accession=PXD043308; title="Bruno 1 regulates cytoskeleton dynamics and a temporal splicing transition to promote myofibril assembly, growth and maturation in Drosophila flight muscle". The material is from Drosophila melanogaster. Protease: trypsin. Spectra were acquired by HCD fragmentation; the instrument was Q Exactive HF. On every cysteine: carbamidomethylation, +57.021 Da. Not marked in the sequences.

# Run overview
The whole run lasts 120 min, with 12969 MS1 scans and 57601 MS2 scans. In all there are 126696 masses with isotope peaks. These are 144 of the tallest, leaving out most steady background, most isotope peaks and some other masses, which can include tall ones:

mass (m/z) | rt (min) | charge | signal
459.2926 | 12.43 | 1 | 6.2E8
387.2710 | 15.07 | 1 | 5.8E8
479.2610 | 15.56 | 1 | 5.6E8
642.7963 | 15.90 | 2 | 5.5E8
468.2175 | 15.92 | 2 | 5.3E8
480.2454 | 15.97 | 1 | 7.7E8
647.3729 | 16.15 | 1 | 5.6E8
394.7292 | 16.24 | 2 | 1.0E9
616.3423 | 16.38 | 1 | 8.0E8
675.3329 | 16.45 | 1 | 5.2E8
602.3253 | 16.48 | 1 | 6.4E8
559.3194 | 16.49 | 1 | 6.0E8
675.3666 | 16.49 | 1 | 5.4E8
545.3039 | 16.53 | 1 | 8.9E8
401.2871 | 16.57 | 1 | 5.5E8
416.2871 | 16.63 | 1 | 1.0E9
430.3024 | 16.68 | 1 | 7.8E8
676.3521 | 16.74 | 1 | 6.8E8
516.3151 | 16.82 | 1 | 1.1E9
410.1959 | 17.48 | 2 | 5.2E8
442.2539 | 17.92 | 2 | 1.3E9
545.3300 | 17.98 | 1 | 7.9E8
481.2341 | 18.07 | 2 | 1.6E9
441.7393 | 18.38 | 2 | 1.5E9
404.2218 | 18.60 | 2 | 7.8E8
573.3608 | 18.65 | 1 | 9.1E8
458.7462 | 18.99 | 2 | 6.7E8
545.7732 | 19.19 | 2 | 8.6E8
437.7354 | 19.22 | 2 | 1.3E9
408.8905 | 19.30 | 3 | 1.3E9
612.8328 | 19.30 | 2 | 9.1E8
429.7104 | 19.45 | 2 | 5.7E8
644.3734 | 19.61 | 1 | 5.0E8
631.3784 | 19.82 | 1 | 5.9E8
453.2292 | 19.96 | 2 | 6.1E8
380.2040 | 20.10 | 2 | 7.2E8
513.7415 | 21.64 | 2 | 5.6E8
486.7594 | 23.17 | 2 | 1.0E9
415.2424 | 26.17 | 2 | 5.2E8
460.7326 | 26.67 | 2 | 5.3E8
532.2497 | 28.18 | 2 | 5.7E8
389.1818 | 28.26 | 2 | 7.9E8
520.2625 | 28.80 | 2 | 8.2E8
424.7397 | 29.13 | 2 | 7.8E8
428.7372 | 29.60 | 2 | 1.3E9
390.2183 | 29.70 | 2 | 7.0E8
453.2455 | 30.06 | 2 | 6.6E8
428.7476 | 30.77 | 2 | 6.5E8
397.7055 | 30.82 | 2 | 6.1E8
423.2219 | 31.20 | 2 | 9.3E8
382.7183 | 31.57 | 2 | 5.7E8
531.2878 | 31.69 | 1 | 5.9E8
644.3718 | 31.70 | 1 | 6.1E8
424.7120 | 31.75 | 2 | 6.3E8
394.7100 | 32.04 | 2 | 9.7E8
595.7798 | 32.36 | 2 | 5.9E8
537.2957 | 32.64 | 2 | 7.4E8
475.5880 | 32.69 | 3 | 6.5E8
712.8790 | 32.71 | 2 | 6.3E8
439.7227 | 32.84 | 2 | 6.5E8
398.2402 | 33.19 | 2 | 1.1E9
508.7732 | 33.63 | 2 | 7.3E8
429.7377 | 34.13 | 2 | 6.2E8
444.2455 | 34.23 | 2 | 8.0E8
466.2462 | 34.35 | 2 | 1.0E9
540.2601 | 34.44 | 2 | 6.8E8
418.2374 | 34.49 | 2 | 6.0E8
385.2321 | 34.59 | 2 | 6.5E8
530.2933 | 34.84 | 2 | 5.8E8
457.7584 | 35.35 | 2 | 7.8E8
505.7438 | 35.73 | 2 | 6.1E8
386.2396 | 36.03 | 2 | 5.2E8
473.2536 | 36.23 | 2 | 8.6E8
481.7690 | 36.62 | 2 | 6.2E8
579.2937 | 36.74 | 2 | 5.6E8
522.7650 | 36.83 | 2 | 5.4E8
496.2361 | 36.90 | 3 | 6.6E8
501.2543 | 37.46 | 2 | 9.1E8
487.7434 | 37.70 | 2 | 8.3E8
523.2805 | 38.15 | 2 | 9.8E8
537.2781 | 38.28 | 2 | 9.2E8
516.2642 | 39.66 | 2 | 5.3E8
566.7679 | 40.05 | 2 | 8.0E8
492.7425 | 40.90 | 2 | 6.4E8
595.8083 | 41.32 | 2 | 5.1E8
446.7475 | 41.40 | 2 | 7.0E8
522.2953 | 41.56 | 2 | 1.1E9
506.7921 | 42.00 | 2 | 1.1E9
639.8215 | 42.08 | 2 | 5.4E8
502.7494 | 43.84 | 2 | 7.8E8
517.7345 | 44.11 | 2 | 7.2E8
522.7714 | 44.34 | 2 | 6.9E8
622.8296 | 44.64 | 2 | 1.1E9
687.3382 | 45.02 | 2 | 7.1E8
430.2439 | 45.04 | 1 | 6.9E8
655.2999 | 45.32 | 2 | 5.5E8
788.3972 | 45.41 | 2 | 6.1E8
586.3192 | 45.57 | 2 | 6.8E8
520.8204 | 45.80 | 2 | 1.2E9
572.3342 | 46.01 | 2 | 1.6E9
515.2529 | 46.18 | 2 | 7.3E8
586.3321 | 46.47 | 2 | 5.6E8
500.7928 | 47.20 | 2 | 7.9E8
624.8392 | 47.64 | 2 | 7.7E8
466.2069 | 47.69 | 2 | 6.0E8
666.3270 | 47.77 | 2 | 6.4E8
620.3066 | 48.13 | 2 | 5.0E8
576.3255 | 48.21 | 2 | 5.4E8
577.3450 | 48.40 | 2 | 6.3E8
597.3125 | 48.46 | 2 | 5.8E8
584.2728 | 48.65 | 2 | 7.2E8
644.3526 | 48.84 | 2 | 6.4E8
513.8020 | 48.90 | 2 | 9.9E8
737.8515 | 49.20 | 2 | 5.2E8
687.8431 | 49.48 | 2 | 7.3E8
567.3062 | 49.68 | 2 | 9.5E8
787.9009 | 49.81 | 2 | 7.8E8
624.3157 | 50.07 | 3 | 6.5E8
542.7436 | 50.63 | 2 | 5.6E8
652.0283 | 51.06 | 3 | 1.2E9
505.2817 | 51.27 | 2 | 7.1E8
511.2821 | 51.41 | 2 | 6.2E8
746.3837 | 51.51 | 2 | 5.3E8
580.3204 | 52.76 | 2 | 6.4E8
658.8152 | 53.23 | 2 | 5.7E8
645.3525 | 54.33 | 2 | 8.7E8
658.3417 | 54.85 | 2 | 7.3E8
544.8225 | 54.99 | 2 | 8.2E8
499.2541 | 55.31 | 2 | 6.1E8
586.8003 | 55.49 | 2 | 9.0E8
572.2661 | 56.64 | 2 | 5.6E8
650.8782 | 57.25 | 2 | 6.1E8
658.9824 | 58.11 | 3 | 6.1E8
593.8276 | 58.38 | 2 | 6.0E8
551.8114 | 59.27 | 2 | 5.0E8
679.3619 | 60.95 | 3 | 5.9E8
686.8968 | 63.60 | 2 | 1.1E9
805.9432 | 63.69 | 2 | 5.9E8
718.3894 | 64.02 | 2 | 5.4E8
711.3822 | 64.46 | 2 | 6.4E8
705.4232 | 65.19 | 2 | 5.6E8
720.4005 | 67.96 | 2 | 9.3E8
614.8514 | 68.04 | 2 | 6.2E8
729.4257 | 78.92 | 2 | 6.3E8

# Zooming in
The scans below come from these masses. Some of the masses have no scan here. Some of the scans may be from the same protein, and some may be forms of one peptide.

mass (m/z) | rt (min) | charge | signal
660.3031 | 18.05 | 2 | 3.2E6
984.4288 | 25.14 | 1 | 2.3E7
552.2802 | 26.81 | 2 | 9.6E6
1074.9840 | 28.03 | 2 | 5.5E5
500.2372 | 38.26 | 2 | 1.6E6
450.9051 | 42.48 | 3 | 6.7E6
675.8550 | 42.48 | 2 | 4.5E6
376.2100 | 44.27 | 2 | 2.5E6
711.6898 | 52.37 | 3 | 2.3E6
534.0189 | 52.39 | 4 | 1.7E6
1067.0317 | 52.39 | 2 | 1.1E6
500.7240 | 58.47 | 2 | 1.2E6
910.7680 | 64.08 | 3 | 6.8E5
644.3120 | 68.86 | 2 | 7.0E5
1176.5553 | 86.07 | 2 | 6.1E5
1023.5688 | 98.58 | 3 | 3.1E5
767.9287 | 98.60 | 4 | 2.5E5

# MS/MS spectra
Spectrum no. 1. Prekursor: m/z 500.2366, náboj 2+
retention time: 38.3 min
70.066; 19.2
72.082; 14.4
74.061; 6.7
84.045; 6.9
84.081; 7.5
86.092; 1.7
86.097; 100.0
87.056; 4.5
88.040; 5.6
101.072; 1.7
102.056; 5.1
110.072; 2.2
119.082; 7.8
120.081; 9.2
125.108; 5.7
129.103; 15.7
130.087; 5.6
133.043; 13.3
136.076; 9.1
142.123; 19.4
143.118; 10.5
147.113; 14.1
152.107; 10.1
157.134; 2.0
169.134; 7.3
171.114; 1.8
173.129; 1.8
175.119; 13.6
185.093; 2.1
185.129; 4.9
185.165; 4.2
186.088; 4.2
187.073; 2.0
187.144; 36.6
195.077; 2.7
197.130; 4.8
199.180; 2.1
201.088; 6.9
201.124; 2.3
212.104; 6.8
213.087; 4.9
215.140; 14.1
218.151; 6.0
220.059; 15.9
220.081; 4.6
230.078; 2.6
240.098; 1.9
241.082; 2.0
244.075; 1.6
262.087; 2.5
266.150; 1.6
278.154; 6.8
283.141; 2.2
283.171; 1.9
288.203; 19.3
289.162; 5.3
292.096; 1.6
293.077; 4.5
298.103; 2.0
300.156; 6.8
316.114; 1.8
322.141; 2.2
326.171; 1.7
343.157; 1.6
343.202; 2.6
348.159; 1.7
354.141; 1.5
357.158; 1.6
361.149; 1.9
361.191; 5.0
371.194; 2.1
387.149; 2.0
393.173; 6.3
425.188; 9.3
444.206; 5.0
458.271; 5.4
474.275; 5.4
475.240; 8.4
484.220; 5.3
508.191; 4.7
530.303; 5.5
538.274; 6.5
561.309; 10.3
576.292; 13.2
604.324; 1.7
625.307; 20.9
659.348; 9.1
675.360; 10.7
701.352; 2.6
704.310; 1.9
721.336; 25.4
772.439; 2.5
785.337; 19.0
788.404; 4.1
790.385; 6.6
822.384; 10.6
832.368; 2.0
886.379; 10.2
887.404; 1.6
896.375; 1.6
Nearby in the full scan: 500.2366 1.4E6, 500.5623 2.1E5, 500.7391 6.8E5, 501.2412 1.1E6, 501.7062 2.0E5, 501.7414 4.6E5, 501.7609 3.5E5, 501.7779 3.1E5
Leading candidate: LTCSLM[Oxidation]MK, 95%
Protein: Small ribosomal subunit protein uS7A (RpS5a, Q24186)
Fragment annotation: 147.11 (y1), 278.15 (y2), 425.19 (y3), 538.27 (y4), 625.31 (y5), 785.34 (y6), 393.17 (y6^2), 886.38 (y7), 215.14 (b2), 129.10 (y1-18), 130.09 (y1-17), 361.19 (y3-64), 474.28 (y4-64), 561.31 (y5-64), 721.34 (y6-64), 822.38 (y7-64), 197.13 (b2-18), 357.16 (b3-18), 704.31 (b6-18), 187.14 (a2), 348.16 (SLM[Oxidation] internal), 508.19 (CSLM[Oxidation] internal), 74.06 (immonium T), 84.08 (immonium K-17), 86.10 (immonium L/I), 133.04 (immonium C(cam))

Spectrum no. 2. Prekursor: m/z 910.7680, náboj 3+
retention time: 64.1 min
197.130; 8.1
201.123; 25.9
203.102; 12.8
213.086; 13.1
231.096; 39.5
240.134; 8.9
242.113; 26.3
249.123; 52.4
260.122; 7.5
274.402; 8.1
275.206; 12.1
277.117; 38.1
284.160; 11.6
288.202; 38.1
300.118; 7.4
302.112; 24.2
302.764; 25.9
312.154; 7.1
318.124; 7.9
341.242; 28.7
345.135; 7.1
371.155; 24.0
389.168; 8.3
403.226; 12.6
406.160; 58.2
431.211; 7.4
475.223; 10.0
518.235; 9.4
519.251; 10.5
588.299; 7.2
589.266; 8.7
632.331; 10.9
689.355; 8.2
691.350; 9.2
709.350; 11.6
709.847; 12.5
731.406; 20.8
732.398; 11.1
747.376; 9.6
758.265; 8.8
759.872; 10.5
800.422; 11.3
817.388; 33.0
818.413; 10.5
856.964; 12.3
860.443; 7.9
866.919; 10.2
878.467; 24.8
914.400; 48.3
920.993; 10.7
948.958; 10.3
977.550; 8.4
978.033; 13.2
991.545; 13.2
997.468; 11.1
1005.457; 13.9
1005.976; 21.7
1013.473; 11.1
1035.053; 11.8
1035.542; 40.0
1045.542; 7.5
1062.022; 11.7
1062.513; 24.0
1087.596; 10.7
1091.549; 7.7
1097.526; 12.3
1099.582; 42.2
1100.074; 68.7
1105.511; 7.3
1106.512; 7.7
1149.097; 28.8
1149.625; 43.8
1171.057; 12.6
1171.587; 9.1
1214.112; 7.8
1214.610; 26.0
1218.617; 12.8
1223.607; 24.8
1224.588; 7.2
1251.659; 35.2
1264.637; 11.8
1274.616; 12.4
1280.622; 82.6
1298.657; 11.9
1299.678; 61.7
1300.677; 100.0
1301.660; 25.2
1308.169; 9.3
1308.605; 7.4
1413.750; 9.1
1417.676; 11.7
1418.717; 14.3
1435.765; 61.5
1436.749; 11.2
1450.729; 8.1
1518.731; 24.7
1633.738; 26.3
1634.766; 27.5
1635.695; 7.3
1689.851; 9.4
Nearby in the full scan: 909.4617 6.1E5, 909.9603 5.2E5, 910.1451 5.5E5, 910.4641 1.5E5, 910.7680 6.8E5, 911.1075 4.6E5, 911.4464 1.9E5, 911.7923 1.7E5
Leading candidate: unidentified

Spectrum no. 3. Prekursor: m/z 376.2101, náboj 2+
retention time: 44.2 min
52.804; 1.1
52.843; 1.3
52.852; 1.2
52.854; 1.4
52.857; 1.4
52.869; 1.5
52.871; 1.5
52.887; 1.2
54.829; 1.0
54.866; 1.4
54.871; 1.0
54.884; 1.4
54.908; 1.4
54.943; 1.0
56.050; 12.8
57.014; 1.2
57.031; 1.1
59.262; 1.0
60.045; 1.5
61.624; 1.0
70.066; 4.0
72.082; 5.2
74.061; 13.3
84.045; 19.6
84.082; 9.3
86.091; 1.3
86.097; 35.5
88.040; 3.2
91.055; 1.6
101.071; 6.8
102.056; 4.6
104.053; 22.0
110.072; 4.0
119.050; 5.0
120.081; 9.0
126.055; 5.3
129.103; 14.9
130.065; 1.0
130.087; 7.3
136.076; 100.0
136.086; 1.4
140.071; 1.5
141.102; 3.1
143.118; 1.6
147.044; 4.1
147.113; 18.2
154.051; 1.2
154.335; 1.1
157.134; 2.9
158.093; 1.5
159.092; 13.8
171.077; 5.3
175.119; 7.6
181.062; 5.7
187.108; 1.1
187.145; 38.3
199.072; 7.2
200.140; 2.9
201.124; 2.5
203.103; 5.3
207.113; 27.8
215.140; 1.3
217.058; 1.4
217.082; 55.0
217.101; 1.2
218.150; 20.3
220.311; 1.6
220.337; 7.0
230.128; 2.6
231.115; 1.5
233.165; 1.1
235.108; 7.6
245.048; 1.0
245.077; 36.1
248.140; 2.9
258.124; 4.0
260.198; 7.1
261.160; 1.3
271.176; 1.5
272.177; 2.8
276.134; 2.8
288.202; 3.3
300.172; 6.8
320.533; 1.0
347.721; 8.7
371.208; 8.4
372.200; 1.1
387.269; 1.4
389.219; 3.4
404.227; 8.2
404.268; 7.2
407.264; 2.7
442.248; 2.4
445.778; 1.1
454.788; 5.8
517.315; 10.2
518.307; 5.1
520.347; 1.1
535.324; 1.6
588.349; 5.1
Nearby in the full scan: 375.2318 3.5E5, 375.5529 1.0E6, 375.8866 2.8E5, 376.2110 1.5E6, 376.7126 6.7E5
Leading candidate: YAGKANK, 30%; none of these, 70%
Protein: Deubiquitinase otu (otu, P10383), if the peptide is right
Fragment annotation: 147.11 (y1), 261.16 (y2), 517.32 (y5), 588.35 (y6), 235.11 (b2), 129.10 (y1-18), 130.09 (y1-17), 217.10 (b2-18), 207.11 (a2), 371.21 (GKAN internal), 84.08 (immonium K-17), 136.08 (immonium Y)

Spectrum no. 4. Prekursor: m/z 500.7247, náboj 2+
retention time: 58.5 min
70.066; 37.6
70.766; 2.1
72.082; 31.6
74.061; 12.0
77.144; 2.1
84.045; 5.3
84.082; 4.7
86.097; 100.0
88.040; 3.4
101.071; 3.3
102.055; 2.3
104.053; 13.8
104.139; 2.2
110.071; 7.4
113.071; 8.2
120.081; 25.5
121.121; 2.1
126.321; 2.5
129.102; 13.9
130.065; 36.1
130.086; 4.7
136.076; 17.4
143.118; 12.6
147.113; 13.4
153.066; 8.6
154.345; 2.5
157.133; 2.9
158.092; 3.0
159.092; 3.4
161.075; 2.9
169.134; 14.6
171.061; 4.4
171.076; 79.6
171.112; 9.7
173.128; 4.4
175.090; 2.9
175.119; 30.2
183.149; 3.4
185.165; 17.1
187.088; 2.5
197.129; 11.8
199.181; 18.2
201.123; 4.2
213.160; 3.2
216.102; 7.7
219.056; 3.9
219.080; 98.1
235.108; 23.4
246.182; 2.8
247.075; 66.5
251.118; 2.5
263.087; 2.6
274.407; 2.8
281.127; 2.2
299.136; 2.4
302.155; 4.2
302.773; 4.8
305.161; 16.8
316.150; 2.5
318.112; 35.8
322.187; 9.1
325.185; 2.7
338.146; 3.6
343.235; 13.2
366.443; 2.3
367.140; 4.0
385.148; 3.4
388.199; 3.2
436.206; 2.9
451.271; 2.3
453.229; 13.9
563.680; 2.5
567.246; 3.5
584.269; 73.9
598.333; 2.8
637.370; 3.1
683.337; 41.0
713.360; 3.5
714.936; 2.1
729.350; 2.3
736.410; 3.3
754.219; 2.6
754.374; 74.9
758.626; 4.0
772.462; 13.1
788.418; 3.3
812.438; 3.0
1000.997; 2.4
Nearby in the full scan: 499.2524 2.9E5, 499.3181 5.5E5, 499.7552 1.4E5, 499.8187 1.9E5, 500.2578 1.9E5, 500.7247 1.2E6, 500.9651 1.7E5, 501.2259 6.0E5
Leading candidate: DMAVMMFR, 99%
Protein: Heat shock protein 83 (Gp93, Q9VAY2)
Fragment annotation: 175.12 (y1), 322.19 (y2), 453.23 (y3), 584.27 (y4), 683.34 (y5), 754.37 (y6), 247.08 (b2), 318.11 (b3), 158.09 (y1-17), 305.16 (y2-17), 436.21 (y3-17), 567.25 (y4-17), 88.04 (a1), 219.08 (a2), 143.12 (AV-28 internal), 171.11 (AV internal), 263.09 (MM internal), 302.16 (MAV internal), 72.08 (immonium V), 104.05 (immonium M), 120.08 (immonium F)

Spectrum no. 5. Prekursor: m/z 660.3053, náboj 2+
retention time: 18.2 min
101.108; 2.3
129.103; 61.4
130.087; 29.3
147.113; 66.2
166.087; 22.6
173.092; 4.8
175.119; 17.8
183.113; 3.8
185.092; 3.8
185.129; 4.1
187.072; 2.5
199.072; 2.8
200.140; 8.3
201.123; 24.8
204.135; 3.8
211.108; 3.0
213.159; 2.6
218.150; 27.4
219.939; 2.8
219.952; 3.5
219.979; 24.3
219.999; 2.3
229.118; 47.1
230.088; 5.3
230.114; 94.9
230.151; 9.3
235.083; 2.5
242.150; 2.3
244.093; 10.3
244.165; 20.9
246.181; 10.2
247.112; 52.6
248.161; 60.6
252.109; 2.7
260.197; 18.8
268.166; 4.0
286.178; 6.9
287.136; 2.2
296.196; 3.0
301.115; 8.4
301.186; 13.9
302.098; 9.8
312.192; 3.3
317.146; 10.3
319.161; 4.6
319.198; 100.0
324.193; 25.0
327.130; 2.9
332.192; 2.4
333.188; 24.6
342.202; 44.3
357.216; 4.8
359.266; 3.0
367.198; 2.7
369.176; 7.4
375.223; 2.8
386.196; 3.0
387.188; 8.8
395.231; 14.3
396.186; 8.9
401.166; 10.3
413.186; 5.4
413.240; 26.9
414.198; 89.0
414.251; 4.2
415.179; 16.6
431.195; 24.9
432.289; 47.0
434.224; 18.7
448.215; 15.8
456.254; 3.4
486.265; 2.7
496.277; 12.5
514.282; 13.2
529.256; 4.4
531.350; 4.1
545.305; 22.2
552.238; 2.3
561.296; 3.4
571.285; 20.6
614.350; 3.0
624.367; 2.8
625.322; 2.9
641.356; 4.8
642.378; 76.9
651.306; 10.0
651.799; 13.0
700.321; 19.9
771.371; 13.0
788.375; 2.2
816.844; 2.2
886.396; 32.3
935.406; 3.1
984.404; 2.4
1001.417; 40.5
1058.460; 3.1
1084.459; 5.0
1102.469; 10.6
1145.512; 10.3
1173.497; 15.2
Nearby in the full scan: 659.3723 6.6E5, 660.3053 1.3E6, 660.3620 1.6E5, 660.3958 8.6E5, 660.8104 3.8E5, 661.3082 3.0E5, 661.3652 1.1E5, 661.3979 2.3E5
Leading candidate: RVEADEADDTAK, 99%
Protein: Heat shock protein 83 (Gp93, Q9VAY2)
Fragment annotation: 147.11 (y1), 218.15 (y2), 319.20 (y3), 434.22 (y4), 935.41 (y9), 456.25 (b4), 571.29 (b5), 700.32 (b6), 771.37 (b7), 886.40 (b8), 1001.42 (b9), 1102.47 (b10), 1173.50 (b11), 129.10 (y1-18), 130.09 (y1-17), 200.14 (y2-18), 201.12 (y2-17), 301.19 (y3-18), 1145.51 (y11-18), 984.40 (b9-17), 1084.46 (b10-18), 651.31 (p-18^2), 651.80 (p-17^2), 302.10 (ADD internal), 415.18 (VEAD internal), 101.11 (immonium K)

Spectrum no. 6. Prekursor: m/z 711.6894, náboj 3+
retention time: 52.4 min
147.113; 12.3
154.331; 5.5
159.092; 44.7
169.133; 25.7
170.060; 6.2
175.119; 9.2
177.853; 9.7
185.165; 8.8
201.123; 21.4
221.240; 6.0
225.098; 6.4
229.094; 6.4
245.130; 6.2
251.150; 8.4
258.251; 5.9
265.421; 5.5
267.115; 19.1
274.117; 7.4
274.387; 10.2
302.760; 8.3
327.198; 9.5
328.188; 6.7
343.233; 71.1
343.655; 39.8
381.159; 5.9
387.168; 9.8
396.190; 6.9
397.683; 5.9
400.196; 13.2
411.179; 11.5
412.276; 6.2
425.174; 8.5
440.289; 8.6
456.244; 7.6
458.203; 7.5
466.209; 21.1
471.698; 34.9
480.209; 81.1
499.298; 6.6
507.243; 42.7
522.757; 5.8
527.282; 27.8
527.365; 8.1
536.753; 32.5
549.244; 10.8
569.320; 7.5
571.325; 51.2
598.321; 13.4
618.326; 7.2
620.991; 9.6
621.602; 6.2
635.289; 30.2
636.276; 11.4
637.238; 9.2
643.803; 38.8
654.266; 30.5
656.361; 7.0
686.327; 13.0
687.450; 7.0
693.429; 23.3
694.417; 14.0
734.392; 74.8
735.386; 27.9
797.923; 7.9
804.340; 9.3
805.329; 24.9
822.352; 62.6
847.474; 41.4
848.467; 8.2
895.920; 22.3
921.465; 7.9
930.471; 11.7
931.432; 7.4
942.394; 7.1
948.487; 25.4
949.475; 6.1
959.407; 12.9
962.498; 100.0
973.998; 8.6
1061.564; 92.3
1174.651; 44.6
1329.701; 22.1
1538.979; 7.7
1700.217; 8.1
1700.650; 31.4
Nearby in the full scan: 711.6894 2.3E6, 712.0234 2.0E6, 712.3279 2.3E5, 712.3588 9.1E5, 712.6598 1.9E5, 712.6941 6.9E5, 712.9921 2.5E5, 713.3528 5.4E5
Leading candidate: WSHENPAHLVDIYGGNPVK, 99%
Protein: Staphylococcal nuclease domain-containing protein 1 (Tudor-SN, Q9W0S7)
Fragment annotation: 147.11 (y1), 343.23 (y3), 571.33 (y6), 734.39 (y7), 847.47 (y8), 962.50 (y9), 1061.56 (y10), 1174.65 (y11), 656.36 (y12^2), 930.47 (y17^2), 974.00 (y18^2), 274.12 (b2), 411.18 (b3), 654.27 (b5), 822.35 (b7), 959.41 (b8), 480.21 (b8^2), 536.75 (b9^2), 643.80 (b11^2), 895.92 (b16^2), 921.47 (y17-18^2), 637.24 (b5-17), 804.34 (b7-18), 805.33 (b7-17), 942.39 (b8-17), 471.70 (b8-17^2), 635.29 (b11-17^2), 225.10 (SH internal), 229.09 (GGN internal), 251.15 (HL internal), 328.19 (LVD internal), 159.09 (immonium W)

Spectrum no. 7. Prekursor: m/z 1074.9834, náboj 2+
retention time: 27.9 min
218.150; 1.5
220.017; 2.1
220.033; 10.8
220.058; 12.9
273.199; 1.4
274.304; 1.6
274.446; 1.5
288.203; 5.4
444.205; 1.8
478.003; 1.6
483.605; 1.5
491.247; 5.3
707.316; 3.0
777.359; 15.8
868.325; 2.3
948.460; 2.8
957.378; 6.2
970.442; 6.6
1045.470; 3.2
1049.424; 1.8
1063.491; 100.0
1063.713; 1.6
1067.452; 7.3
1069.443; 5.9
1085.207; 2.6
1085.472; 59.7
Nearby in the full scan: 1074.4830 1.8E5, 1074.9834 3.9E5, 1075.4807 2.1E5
Leading candidate: none found

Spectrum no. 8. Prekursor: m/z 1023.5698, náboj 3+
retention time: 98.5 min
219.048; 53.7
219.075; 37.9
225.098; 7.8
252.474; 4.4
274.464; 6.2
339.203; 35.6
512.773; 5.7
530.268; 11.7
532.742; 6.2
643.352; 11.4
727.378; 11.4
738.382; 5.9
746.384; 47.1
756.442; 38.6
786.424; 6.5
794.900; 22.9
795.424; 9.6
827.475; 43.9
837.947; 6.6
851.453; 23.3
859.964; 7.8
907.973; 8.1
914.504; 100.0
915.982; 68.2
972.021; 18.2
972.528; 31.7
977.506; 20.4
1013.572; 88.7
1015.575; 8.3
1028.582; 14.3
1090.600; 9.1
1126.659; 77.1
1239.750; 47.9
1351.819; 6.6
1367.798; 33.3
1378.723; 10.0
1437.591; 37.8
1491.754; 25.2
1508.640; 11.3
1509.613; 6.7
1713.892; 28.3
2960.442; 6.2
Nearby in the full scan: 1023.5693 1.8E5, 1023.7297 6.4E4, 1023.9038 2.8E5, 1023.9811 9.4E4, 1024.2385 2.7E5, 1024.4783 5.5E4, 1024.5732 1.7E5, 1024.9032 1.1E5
Leading candidate: HSFEIIHLLTGENPLQILVSAIINSGPR, 99%
Protein: Small ribosomal subunit protein uS7A (RpS5a, Q24186)
Fragment annotation: 530.27 (y5), 643.35 (y6), 756.44 (y7), 827.48 (y8), 914.50 (y9), 1013.57 (y10), 1126.66 (y11), 1239.75 (y12), 1367.80 (y13), 225.10 (b2), 727.38 (b6), 1090.60 (b9), 1491.75 (b13), 746.38 (b13^2), 794.90 (b14^2), 851.45 (b15^2), 972.02 (b17^2), 339.20 (PLQ internal), 972.53 (b17^2 isotope)

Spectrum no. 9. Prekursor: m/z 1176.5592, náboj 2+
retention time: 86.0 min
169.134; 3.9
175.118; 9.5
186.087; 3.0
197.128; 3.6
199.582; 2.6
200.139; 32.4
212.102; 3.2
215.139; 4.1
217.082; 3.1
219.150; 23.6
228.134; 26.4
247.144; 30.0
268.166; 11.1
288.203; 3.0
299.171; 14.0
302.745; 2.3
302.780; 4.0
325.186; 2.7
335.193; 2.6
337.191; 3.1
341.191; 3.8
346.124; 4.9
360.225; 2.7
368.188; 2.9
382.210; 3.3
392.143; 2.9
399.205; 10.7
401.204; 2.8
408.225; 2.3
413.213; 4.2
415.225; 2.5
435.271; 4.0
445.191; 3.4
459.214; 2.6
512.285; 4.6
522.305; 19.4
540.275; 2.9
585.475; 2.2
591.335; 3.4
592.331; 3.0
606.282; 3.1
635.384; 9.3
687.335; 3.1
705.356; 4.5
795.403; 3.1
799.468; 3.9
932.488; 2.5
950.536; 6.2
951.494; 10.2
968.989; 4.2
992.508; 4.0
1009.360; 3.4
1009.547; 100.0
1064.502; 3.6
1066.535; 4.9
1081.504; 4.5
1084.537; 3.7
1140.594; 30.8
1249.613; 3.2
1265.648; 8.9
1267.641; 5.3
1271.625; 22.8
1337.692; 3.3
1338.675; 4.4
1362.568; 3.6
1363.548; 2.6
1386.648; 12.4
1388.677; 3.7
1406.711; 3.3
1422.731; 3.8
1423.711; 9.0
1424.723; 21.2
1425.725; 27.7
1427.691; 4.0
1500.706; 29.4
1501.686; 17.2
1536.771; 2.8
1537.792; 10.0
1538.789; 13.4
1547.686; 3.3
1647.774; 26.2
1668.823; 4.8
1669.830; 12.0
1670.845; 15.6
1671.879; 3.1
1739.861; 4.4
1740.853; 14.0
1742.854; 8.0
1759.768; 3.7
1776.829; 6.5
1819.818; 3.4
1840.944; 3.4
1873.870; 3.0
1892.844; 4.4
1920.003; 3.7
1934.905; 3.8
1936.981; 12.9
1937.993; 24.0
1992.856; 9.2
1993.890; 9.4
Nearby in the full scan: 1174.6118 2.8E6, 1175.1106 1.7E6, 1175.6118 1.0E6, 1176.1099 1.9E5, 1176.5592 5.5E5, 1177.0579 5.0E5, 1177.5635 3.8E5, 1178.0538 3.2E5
Leading candidate: VFITDEFNDMMPNYLSFIR, 99%
Protein: Heat shock protein 83 (Gp93, Q9VAY2)
Fragment annotation: 175.12 (y1), 288.20 (y2), 435.27 (y3), 522.31 (y4), 635.38 (y5), 1009.55 (y8), 1140.59 (y9), 1271.63 (y10), 1386.65 (y11), 1500.71 (y12), 1647.77 (y13), 1776.83 (y14), 1992.86 (y16), 247.14 (b2), 360.23 (b3), 705.36 (b6), 1081.50 (b9), 992.51 (y8-17), 1759.77 (y14-17), 687.34 (b6-18), 219.15 (a2), 197.13 (IT-18 internal), 212.10 (PN internal), 215.14 (IT internal), 217.08 (TD internal), 346.12 (TDE internal), 392.14 (DEF internal)

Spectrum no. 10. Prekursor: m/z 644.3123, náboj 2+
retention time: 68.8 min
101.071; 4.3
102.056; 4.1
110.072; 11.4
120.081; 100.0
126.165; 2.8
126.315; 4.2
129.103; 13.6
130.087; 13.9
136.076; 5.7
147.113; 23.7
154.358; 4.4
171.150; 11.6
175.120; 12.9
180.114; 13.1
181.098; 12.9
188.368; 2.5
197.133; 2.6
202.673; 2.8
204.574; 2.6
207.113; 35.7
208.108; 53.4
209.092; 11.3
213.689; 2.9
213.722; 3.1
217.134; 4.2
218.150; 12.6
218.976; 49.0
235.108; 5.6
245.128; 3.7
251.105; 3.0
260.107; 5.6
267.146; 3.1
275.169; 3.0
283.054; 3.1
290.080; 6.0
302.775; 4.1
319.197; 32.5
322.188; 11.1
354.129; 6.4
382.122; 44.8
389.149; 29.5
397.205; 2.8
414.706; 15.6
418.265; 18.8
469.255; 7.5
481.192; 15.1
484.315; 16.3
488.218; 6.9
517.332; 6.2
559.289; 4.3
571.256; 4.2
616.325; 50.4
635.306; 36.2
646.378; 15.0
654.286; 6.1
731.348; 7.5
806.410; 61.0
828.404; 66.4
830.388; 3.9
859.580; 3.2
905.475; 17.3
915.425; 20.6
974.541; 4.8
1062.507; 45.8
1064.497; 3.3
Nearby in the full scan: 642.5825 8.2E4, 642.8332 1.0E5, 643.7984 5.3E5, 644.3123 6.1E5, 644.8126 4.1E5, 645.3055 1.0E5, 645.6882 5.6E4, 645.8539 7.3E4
Leading candidate: QPFSPDFFFR, 99%
Protein: Persulfide dioxygenase ETHE1, mitochondrial (CG30022;CG30023, Q86PD3)
Fragment annotation: 175.12 (y1), 322.19 (y2), 469.26 (y3), 616.33 (y4), 731.35 (y5), 828.40 (y6), 414.71 (y6^2), 1062.51 (y8), 208.11 (b2-18), 209.09 (b2-17), 654.29 (b6-18), 101.07 (a1), 635.31 (p-18^2), 207.11 (FS-28 internal), 217.13 (PF-28 internal), 235.11 (FS internal), 245.13 (PF internal), 120.08 (immonium F)

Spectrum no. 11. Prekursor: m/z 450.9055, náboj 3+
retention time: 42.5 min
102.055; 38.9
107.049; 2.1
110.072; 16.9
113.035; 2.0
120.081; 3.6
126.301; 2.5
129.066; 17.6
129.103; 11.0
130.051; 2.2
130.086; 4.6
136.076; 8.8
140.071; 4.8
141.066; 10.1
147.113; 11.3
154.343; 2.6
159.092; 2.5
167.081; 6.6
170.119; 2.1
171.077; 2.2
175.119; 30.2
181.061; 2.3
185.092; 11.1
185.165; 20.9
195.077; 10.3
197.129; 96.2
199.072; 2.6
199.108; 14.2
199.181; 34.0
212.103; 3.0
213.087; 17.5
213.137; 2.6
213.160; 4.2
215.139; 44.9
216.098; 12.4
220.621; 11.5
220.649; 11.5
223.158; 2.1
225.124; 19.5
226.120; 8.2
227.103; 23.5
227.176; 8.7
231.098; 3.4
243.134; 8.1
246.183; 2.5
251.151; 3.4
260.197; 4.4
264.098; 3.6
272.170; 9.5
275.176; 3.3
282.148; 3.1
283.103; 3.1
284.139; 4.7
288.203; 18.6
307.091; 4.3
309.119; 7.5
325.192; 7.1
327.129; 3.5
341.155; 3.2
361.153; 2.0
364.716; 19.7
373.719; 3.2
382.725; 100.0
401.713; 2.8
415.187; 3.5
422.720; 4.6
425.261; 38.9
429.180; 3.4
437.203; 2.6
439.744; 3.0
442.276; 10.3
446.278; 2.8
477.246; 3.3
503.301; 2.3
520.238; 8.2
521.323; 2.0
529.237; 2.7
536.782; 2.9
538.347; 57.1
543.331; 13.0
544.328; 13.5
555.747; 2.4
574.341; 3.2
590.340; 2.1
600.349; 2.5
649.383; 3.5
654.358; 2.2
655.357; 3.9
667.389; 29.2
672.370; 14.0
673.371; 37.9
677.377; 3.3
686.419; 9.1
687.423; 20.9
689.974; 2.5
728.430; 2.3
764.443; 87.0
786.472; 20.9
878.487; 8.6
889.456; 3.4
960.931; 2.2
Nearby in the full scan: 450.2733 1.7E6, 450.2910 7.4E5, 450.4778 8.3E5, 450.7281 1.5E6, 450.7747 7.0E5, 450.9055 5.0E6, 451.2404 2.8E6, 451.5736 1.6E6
Leading candidate: ELETNPELHIR, 99%
Protein: Heat shock protein 83 (Gp93, Q9VAY2)
Fragment annotation: 175.12 (y1), 288.20 (y2), 425.26 (y3), 213.14 (y3^2), 538.35 (y4), 667.39 (y5), 764.44 (y6), 382.73 (y6^2), 878.49 (y7), 439.74 (y7^2), 243.13 (b2), 521.32 (y4-17), 649.38 (y5-18), 325.19 (y5-18^2), 373.72 (y6-18^2), 225.12 (b2-18), 102.06 (a1), 215.14 (a2), 199.11 (PE-28 internal), 212.10 (NP internal), 213.09 (ET-18 internal), 216.10 (TN internal), 223.16 (LH-28 internal), 227.10 (PE internal), 231.10 (ET internal), 251.15 (LH internal), 477.25 (PELH internal), 110.07 (immonium H)

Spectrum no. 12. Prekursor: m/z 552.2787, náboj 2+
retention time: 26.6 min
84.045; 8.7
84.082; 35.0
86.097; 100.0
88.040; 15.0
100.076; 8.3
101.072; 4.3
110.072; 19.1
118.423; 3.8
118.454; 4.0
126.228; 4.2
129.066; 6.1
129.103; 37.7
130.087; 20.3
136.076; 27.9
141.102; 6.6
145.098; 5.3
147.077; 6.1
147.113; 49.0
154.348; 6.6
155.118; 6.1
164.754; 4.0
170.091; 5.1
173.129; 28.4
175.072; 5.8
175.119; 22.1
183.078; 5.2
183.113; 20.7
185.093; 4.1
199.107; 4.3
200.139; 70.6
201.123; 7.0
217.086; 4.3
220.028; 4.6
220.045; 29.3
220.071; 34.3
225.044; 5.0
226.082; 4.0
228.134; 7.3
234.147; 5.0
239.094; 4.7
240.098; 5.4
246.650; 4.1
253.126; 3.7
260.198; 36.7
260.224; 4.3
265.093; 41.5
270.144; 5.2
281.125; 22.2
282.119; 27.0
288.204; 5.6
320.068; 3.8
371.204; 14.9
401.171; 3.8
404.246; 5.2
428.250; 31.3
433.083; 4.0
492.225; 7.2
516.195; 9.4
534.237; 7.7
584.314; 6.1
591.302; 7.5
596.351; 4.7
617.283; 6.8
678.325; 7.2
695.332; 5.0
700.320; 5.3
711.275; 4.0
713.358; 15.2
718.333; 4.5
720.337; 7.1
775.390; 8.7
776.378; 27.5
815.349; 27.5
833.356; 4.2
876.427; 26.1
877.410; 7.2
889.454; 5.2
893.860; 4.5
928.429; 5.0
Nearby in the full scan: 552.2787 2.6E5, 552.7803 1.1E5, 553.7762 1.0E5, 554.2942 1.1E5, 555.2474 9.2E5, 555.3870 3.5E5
Leading candidate: NLYENVHSK, 99%
Protein: Persulfide dioxygenase ETHE1, mitochondrial (CG30022;CG30023, Q86PD3)
Fragment annotation: 147.11 (y1), 234.15 (y2), 371.20 (y3), 584.31 (y5), 713.36 (y6), 876.43 (y7), 228.13 (b2), 129.10 (y1-18), 130.09 (y1-17), 200.14 (a2), 84.05 (immonium E-18), 84.08 (immonium K-17), 86.10 (immonium L/I), 110.07 (immonium H), 136.08 (immonium Y)

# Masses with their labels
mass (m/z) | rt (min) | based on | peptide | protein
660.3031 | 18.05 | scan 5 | RVEADEADDTAK | Gp93
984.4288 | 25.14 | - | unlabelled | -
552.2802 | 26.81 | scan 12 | NLYENVHSK | Persulfide dioxygenase ETHE1, mitochondrial (Q86PD3)
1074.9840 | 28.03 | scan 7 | unlabelled | -
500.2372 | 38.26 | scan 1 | LTCSLM[Oxidation]MK | RpS5a
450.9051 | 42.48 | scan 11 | ELETNPELHIR | Gp93
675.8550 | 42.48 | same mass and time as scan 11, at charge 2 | ELETNPELHIR | Gp93
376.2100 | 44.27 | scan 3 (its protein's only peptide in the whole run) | YAGKANK (only a guess) | otu, if the peptide is right (rests on one peptide)
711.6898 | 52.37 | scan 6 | WSHENPAHLVDIYGGNPVK | Tudor-SN
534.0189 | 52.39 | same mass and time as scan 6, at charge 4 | WSHENPAHLVDIYGGNPVK | Tudor-SN
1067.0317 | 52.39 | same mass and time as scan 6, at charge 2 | WSHENPAHLVDIYGGNPVK | Tudor-SN
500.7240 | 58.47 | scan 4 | DMAVMMFR | Gp93
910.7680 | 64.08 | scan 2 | unlabelled | -
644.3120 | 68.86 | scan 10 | QPFSPDFFFR | Persulfide dioxygenase ETHE1, mitochondrial (Q86PD3)
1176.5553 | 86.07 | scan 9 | VFITDEFNDMMPNYLSFIR | Gp93
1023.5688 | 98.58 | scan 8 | HSFEIIHLLTGENPLQILVSAIINSGPR | RpS5a
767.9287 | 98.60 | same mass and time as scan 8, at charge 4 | HSFEIIHLLTGENPLQILVSAIINSGPR | RpS5a

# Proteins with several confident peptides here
- Scans 1 and 8: 2 peptides of Small ribosomal subunit protein uS7A (RpS5a, Q24186). These scans cover residues 96-103 and 119-146 of its 228 residues.
- Scans 4, 5, 9 and 11: 4 peptides of Heat shock protein 83 (Gp93, Q9VAY2). These scans cover residues 124-134, 415-433 and 697-716 of its 787 residues.
- Scans 10 and 12: 2 peptides of Persulfide dioxygenase ETHE1, mitochondrial (CG30022;CG30023, Q86PD3). These scans cover residues 42-51 and 197-205 of its 279 residues.